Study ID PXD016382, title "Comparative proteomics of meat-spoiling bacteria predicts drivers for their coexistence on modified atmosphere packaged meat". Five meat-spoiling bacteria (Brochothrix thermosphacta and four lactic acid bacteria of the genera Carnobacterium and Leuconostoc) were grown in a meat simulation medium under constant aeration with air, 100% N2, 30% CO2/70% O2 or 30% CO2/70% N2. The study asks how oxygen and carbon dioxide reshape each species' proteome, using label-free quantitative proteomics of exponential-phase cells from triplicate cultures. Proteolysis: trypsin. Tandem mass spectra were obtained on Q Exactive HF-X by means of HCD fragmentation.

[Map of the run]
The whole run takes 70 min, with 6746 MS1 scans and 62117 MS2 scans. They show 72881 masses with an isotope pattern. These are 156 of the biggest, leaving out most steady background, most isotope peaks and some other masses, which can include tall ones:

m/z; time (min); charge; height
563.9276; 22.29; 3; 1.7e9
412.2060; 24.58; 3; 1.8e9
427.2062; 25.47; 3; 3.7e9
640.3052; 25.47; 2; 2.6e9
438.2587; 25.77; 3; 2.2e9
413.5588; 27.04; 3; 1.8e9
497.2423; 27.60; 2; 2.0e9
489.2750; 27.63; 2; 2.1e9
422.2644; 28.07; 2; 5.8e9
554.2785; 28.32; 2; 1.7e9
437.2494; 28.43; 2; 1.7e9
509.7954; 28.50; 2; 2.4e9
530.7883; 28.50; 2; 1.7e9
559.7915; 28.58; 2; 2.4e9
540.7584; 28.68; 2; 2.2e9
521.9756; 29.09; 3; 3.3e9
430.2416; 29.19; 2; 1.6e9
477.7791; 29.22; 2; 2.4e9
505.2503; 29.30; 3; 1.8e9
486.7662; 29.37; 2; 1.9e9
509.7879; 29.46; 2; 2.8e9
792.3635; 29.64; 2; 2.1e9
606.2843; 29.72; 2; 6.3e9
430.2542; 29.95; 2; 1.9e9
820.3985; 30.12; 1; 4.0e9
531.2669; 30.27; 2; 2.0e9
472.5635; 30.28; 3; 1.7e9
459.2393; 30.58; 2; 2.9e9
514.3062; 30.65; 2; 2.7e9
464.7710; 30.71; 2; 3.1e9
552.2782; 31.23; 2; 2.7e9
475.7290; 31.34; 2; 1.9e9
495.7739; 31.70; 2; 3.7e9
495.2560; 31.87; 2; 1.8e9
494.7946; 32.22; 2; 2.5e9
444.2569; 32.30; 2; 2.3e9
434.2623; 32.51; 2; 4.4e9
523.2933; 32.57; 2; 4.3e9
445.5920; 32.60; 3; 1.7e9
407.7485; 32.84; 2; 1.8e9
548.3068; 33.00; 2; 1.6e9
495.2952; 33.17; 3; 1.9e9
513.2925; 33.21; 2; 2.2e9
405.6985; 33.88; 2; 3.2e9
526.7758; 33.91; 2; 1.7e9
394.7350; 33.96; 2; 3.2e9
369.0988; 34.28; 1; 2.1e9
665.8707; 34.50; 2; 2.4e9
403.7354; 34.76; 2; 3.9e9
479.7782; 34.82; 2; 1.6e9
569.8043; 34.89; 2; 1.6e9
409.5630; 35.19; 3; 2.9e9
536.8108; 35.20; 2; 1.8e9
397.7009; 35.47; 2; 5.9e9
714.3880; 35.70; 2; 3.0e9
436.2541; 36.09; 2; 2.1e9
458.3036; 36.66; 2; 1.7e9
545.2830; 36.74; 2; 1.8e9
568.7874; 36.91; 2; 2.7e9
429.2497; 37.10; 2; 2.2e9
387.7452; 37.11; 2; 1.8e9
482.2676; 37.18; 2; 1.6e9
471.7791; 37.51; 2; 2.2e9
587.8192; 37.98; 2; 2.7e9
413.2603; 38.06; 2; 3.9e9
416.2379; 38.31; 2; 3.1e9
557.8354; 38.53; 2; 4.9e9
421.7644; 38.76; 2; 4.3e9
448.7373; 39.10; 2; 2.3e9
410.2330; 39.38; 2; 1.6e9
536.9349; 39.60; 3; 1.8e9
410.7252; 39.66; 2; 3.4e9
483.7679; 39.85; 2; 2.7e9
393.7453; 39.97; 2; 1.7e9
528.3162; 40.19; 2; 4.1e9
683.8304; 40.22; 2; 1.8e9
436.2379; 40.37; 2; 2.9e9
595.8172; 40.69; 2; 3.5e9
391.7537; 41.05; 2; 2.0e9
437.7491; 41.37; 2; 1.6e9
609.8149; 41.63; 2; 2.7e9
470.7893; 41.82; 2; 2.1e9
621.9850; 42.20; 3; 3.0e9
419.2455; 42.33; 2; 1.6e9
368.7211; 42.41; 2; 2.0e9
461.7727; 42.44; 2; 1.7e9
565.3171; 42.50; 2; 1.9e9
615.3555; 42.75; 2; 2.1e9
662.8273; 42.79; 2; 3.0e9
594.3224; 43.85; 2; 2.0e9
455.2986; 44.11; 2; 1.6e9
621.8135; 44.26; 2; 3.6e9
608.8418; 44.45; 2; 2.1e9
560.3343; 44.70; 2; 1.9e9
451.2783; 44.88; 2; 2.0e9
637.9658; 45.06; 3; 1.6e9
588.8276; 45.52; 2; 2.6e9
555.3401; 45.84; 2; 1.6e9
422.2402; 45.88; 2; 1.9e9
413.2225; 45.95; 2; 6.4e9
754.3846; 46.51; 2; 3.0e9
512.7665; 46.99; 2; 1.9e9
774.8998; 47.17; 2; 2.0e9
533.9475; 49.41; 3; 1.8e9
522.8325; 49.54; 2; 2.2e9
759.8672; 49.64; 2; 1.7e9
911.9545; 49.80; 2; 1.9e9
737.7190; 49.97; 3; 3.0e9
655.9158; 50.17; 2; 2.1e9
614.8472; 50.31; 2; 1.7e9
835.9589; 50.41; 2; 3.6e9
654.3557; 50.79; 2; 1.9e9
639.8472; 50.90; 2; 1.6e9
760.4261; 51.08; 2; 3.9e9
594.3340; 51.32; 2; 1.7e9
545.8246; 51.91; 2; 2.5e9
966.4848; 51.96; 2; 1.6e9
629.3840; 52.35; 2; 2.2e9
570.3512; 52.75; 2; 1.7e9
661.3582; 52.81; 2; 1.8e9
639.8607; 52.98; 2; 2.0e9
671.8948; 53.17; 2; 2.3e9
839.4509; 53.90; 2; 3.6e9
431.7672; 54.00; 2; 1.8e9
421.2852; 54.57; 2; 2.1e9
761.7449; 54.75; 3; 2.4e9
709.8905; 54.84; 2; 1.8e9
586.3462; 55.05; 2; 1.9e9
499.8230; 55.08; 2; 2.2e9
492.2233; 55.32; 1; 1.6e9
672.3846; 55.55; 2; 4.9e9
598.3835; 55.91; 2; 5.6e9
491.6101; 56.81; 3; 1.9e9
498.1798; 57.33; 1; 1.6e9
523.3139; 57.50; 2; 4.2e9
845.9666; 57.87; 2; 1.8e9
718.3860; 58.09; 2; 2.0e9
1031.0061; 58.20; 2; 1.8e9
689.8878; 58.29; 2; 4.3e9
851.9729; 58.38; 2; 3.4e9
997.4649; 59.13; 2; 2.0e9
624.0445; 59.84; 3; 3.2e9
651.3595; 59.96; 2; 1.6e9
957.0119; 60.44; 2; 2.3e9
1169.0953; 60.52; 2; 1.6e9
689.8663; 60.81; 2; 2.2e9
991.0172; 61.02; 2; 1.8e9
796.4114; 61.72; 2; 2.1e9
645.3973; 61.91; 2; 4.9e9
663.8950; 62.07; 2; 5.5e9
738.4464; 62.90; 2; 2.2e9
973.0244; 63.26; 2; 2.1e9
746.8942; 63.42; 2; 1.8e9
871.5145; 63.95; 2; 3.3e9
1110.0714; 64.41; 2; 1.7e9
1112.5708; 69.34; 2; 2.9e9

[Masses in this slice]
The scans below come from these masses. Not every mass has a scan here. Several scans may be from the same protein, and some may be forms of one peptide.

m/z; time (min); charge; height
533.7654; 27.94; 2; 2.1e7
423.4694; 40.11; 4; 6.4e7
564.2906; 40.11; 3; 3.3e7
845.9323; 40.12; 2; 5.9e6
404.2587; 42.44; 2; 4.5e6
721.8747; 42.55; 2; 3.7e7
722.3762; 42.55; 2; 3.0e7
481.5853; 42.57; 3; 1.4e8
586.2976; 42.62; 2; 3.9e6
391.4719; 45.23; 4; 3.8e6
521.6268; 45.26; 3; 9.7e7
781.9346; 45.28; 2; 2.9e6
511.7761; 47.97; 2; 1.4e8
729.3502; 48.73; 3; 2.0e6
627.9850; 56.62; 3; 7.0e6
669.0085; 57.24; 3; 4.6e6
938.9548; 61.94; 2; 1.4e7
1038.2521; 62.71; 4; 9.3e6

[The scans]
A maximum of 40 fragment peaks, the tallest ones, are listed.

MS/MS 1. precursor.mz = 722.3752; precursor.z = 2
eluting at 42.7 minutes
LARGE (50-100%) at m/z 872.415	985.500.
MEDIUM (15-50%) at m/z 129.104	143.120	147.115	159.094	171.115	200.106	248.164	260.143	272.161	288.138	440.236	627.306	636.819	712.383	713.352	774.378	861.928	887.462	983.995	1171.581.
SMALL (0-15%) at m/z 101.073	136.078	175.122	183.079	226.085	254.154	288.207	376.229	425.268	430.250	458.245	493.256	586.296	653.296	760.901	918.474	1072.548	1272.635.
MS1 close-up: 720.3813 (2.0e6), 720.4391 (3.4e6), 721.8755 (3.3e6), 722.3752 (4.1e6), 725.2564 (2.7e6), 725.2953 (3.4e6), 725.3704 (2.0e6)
ID: AVTWIC(+57.02)GTEHIR picked at isotope +1 (secure)
Protein: Asparagine--tRNA ligase (asnS, A0AAW8RH71)
Interpreted peaks:
143.120: a2
159.094: imm W
171.115: b2
175.122: y1
254.154: b3-H2O
260.143: internal-TW-CO
272.161: b3
288.138: internal-TW
288.207: y2
425.268: y3
430.250: a4
440.236: b4-H2O
458.245: b4
493.256: y8²⁺
586.296: y9²⁺
636.819: y10²⁺
712.383: y6
713.352: precursor-NH3²⁺
872.415: y7
985.500: y8
1171.581: y9
1272.635: y10

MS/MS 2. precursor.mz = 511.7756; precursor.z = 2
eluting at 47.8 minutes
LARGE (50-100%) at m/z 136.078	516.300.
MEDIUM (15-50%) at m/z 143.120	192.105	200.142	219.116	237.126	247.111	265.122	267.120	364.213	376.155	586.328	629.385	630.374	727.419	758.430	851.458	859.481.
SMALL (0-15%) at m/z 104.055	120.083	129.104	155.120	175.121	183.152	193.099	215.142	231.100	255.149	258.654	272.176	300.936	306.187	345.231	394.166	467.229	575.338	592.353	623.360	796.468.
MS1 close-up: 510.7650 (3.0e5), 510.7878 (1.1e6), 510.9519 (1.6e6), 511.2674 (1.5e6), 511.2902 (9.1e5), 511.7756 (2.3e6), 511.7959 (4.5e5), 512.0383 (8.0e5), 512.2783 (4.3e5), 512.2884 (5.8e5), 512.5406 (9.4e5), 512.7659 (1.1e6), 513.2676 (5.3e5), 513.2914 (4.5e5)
ID: YTELPFPR (secure)
Protein: Asparagine--tRNA ligase (asnS, A0AAW8RH71)
Interpreted peaks:
120.083: imm F
136.078: imm Y
175.121: y1
231.100: internal-TE
237.126: a2
247.111: b2-H2O
255.149: y2-NH3
258.654: y4²⁺
265.122: b2
272.176: y2
376.155: b3-H2O
394.166: b3
516.300: y4
629.385: y5
758.430: y6
859.481: y7

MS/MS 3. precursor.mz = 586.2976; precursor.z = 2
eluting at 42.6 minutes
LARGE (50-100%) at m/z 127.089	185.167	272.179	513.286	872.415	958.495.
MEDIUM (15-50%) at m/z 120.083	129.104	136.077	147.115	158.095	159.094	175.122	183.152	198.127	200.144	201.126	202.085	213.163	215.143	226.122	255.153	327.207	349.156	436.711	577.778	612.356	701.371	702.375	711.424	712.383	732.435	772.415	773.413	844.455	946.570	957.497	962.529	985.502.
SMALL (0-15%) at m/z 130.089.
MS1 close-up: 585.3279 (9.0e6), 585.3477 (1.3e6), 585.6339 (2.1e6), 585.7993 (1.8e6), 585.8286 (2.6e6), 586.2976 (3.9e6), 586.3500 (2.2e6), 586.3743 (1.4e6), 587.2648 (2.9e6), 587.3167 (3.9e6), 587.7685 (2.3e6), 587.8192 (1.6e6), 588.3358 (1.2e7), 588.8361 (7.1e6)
ID: WIC(+57.02)GTEHIR (secure)
Protein: Asparagine--tRNA ligase (asnS, A0AAW8RH71)
Interpreted peaks:
158.095: y1-NH3
159.094: imm W
175.122: y1
272.179: a2
436.711: y7²⁺
577.778: precursor-NH3²⁺
712.383: y6
872.415: y7
985.502: y8

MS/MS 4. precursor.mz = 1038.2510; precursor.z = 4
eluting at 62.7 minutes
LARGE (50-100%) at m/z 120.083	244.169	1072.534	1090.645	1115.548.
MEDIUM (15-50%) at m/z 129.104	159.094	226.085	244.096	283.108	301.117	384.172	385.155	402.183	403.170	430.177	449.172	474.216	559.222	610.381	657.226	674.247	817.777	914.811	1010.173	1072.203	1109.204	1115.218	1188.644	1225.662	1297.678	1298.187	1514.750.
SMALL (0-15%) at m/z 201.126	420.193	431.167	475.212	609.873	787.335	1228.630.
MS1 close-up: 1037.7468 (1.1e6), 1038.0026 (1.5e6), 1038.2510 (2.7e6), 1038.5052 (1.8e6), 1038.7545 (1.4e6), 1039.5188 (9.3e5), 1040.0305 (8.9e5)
ID: ENGFEDIEWGDDFGSPHETFIASSFDKPVFILNYPK picked at isotope +2 (probable)
Protein: Asparagine--tRNA ligase (asnS, A0AAW8RH71)
Interpreted peaks:
120.083: imm F
129.104: y1-H2O
159.094: imm W
226.085: b2-H2O
244.096: b2
244.169: y2
283.108: b3-H2O
301.117: b3
430.177: b4-H2O
431.167: b4-NH3
449.172: internal-GFED
559.222: b5-H2O
609.873: y10²⁺
674.247: b6-H2O
787.335: b7-H2O
1010.173: y27³⁺
1072.203: y28³⁺
1072.534: y28³⁺ M+1
1090.645: y9
1115.218: y29³⁺
1115.548: y29³⁺ M+1
1225.662: y21²⁺
1297.678: y23²⁺
1298.187: y23²⁺ M+1
1514.750: y27²⁺

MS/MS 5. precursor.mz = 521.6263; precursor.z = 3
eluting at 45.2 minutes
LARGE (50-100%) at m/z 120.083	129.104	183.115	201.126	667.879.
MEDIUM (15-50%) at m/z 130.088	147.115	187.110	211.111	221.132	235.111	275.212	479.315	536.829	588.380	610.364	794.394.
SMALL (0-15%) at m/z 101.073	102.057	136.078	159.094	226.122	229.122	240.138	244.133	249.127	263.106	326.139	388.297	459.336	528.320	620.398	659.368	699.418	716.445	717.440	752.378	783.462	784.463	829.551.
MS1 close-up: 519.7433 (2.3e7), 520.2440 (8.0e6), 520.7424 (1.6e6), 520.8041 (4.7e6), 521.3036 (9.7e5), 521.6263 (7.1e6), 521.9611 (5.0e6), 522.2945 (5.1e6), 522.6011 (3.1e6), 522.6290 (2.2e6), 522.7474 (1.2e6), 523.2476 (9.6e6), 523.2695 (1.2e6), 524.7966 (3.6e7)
ID: EVDFDKLQEAIKK (secure)
Protein: Asparagine--tRNA ligase (asnS, A0AAW8RH71)
Interpreted peaks:
101.073: imm Q
102.057: a1
120.083: imm F
129.104: y1-H2O
130.088: y1-NH3
147.115: y1
201.126: a2
211.111: b2-H2O
229.122: b2
235.111: internal-DF-CO
244.133: internal-DK
263.106: internal-DF
275.212: y2
326.139: b3-H2O
388.297: y3
459.336: y4
479.315: y8²⁺
528.320: y9-NH3²⁺
536.829: y9²⁺
588.380: y5
610.364: y10²⁺
659.368: y11-NH3²⁺
667.879: y11²⁺
699.418: y6-NH3
716.445: y6

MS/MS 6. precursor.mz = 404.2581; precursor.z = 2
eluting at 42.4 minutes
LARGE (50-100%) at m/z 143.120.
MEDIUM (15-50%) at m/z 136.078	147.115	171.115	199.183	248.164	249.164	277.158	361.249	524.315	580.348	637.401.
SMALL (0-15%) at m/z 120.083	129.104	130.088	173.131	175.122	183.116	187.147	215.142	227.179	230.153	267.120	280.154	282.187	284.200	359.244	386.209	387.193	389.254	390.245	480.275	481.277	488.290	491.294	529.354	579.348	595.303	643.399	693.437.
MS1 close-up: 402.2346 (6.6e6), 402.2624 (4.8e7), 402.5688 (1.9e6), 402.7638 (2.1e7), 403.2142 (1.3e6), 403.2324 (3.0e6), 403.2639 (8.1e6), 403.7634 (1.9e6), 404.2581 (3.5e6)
ID: GLIYITK (uncertain); else GIIYITK (uncertain)
Protein: Small ribosomal subunit biogenesis GTPase RsgA (rsgA, A0A7Z8G3N9)
Interpreted peaks for the first candidate:
129.104: y1-H2O
130.088: y1-NH3
136.078: imm Y
143.120: a2
147.115: y1
171.115: b2
187.147: internal-IT-CO
199.183: internal-LI-CO
215.142: internal-IT
227.179: internal-LI
230.153: y2-H2O
248.164: y2
249.164: internal-IY-CO
277.158: internal-IY
284.200: b3
361.249: y3
390.245: internal-LIY
491.294: internal-IYIT
524.315: y4
637.401: y5

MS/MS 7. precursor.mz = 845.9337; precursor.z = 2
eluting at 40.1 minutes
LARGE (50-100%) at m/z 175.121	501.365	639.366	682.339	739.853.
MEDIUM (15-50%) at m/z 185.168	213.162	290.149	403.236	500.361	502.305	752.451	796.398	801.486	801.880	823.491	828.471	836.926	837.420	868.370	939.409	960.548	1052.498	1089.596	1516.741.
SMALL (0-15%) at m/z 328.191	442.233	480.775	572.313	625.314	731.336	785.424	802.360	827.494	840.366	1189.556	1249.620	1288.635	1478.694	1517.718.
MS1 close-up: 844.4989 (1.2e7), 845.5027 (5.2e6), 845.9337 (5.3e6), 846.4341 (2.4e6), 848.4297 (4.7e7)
ID: VLDNC(+57.02)EHALHVLDR (secure)
Protein: Asparagine--tRNA ligase (asnS, A0AAW8RH71)
Interpreted peaks:
175.121: y1
185.168: a2
213.162: b2
290.149: y2
328.191: b3
403.236: y3
442.233: b4
480.775: y8²⁺
502.305: y4
625.314: y10²⁺
639.366: y5
682.339: y11²⁺
731.336: y12-NH3²⁺
739.853: y12²⁺
752.451: y6
796.398: y13²⁺
823.491: y7
836.926: precursor-H2O²⁺
837.420: precursor-NH3²⁺
868.370: b7
939.409: b8
960.548: y8
1052.498: b9
1089.596: y9
1189.556: b10
1249.620: y10
1288.635: b11
1478.694: y12
1516.741: b13

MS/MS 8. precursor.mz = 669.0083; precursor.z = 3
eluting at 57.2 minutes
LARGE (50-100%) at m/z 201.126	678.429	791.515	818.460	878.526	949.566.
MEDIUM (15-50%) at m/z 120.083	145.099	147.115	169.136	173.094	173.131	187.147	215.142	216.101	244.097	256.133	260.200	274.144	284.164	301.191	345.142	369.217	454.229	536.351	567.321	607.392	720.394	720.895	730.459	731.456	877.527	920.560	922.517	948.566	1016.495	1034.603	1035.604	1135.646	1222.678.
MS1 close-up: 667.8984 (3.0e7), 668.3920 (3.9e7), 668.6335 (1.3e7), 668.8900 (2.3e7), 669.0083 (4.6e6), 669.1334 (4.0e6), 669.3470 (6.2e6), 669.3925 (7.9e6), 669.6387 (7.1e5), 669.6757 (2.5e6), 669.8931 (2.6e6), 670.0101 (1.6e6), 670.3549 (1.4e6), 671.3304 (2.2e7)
ID: FGLAEEDYSWYLDLRK (uncertain)
Protein: Asparagine--tRNA ligase (asnS, A0AAW8RH71), if the peptide is right
Interpreted peaks:
120.083: imm F
147.115: y1

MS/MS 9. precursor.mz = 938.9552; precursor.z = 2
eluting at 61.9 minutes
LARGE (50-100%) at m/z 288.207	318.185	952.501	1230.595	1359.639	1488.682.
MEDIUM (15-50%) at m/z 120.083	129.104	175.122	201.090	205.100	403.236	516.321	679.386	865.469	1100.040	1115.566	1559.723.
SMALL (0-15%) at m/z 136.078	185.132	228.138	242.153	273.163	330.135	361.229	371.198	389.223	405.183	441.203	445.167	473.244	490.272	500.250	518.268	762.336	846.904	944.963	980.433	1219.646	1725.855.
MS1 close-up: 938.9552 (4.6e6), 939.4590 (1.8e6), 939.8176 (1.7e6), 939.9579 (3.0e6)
ID: FGLAEEDYSWYLDLR (secure)
Protein: Asparagine--tRNA ligase (asnS, A0AAW8RH71)
Interpreted peaks:
120.083: imm F
136.078: imm Y
175.122: y1
185.132: internal-LA
201.090: internal-AE
205.100: b2
242.153: internal-GLA
288.207: y2
318.185: b3
330.135: internal-AEE
361.229: a4
371.198: internal-GLAE
389.223: b4
403.236: y3
490.272: a5
516.321: y4
518.268: b5
679.386: y5
762.336: b7
865.469: y6
952.501: y7
1115.566: y8
1230.595: y9
1359.639: y10
1488.682: y11
1559.723: y12

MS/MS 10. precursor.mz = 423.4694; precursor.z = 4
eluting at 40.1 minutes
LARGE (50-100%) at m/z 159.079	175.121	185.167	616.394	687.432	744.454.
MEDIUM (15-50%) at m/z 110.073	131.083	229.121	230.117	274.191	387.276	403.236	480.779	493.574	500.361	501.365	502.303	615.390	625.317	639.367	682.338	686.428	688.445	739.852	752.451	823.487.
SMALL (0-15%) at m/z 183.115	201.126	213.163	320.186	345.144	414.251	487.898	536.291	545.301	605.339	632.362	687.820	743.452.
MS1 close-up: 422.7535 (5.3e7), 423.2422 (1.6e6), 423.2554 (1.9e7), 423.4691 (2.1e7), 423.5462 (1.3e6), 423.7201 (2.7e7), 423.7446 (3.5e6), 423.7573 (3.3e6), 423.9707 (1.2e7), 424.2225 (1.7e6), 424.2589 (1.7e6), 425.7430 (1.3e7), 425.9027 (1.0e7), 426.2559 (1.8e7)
The same neutral mass as scan 7, at another charge and at about the same time. Shared peaks include scan 7's y4, y5, y6, y7, y8²⁺, y10²⁺, y11²⁺ and y12²⁺.
ID: VLDNC(+57.02)EHALHVLDR (secure)
Protein: Asparagine--tRNA ligase (asnS, A0AAW8RH71)
Interpreted peaks:
110.073: imm H
175.121: y1
185.167: a2
201.126: internal-LD-CO
213.163: b2
229.121: internal-LD
320.186: y5²⁺
403.236: y3
480.779: y8²⁺
493.574: y12³⁺
502.303: y4
536.291: y9-H2O²⁺
545.301: y9²⁺
625.317: y10²⁺
639.367: y5
682.338: y11²⁺
739.852: y12²⁺
752.451: y6
823.487: y7
Probably co-isolated: TGADLLVR, charge 2, m/z 422.75; its peaks: b2 159.079, b3 230.117, y2 274.191, b4 345.144, y3 387.276, y4 500.361, y5 615.390, y6 686.428, y7 743.452

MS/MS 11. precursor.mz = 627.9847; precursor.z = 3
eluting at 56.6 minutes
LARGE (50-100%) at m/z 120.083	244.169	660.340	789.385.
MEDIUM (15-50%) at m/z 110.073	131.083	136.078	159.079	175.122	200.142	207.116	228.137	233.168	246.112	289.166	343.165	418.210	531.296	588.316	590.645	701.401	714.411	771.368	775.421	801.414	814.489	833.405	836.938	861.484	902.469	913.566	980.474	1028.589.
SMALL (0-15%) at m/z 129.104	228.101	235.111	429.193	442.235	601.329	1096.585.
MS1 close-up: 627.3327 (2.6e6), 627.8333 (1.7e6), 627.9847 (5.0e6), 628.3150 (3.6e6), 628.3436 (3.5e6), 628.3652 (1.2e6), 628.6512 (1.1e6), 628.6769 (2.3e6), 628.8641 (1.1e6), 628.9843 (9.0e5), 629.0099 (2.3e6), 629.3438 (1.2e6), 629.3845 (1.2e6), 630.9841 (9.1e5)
ID: YQHYLQFLEEIENR (secure)
Protein: Small ribosomal subunit biogenesis GTPase RsgA (rsgA, A0A7Z8G3N9)
Interpreted peaks:
110.073: imm H
120.083: imm F
136.078: imm Y
175.122: y1
289.166: y2
418.210: y3
429.193: b3
531.296: y4
660.340: y5
771.368: y6-H2O
789.385: y6
833.405: b6
902.469: y7
980.474: b7

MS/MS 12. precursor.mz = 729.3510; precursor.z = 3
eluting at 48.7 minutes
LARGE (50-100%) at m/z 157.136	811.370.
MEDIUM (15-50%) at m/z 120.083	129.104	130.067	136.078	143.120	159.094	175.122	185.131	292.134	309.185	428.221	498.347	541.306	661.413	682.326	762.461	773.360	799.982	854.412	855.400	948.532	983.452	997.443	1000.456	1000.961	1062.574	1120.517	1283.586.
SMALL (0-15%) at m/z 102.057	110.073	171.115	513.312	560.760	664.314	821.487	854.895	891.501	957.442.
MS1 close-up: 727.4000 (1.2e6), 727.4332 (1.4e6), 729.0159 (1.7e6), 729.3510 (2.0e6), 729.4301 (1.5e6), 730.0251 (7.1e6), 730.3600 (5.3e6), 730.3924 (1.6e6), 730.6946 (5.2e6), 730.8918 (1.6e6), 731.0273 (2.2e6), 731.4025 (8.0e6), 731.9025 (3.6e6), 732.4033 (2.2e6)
ID: ALSGFYYVYHEGETYQTR picked at isotope +2 (probable)
Protein: Small ribosomal subunit biogenesis GTPase RsgA (rsgA, A0A7Z8G3N9)
Interpreted peaks:
102.057: imm E
110.073: imm H
120.083: imm F
136.078: imm Y
157.136: a2
175.122: y1
185.131: b2
292.134: internal-SGF
560.760: y9²⁺
773.360: y12²⁺
854.412: y7
854.895: y13²⁺
855.400: y13²⁺ M+1
983.452: y8
1000.456: y16²⁺
1000.961: y16²⁺ M+1
1120.517: y9
1283.586: y10

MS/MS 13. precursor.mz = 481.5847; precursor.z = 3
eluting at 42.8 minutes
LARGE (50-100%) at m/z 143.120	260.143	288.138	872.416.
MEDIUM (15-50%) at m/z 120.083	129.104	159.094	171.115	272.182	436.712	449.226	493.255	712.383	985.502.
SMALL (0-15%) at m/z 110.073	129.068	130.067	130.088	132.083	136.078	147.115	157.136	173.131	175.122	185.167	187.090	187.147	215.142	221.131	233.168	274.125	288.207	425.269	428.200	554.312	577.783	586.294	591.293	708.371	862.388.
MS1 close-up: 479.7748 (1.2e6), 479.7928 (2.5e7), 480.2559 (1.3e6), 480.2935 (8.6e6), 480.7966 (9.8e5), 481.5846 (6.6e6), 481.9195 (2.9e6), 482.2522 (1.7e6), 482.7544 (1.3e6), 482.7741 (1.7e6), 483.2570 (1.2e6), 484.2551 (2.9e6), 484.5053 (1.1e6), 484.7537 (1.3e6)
Against scan 3, this peptide measures about 271.15 Da heavier. Shared peaks include that scan's y1, y6, y7, y7²⁺ and y8.
ID: AVTWIC(+57.02)GTEHIR (secure)
Protein: Asparagine--tRNA ligase (asnS, A0AAW8RH71)
Interpreted peaks:
110.073: imm H
143.120: a2
159.094: imm W
171.115: b2
175.122: y1
260.143: internal-TW-CO
274.125: internal-IC(+57.02)
288.138: internal-TW
288.207: y2
425.269: y3
428.200: y7-NH3²⁺
436.712: y7²⁺
493.255: y8²⁺
554.312: y4
577.783: y9-NH3²⁺
586.294: y9²⁺
712.383: y6
872.416: y7
985.502: y8

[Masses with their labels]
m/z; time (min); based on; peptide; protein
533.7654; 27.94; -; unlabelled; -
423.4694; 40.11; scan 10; VLDNC(+57.02)EHALHVLDR; asnS
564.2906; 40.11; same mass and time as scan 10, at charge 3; VLDNC(+57.02)EHALHVLDR; asnS
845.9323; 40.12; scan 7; VLDNC(+57.02)EHALHVLDR; asnS
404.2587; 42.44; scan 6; GLIYITK (I or L uncertain); rsgA
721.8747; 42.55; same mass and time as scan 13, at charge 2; AVTWIC(+57.02)GTEHIR; asnS
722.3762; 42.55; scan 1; AVTWIC(+57.02)GTEHIR picked at isotope +1; asnS
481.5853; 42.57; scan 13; AVTWIC(+57.02)GTEHIR; asnS
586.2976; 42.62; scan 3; WIC(+57.02)GTEHIR; asnS
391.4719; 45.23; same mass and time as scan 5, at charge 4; EVDFDKLQEAIKK; asnS
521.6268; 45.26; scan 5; EVDFDKLQEAIKK; asnS
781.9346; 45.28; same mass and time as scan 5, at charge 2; EVDFDKLQEAIKK; asnS
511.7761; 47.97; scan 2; YTELPFPR; asnS
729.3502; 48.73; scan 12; ALSGFYYVYHEGETYQTR picked at isotope +2; rsgA
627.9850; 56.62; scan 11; YQHYLQFLEEIENR; rsgA
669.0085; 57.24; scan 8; FGLAEEDYSWYLDLRK (uncertain); asnS, if the peptide is right
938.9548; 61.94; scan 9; FGLAEEDYSWYLDLR; asnS
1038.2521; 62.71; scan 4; ENGFEDIEWGDDFGSPHETFIASSFDKPVFILNYPK picked at isotope +2; asnS

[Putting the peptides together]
- Scans 1, 2, 3, 4, 5, 7, 9, 10 and 13: 7 peptides of Asparagine--tRNA ligase (asnS, A0AAW8RH71). These scans cover residues 250-263, 271-278, 290-325, 363-390 and 407-418 of its 432 residues. Scan 8 may belong here too.
- Scans 6, 11 and 12: 3 peptides of Small ribosomal subunit biogenesis GTPase RsgA (rsgA, A0A7Z8G3N9). These scans cover residues 9-26, 107-113 and 277-290 of its 298 residues.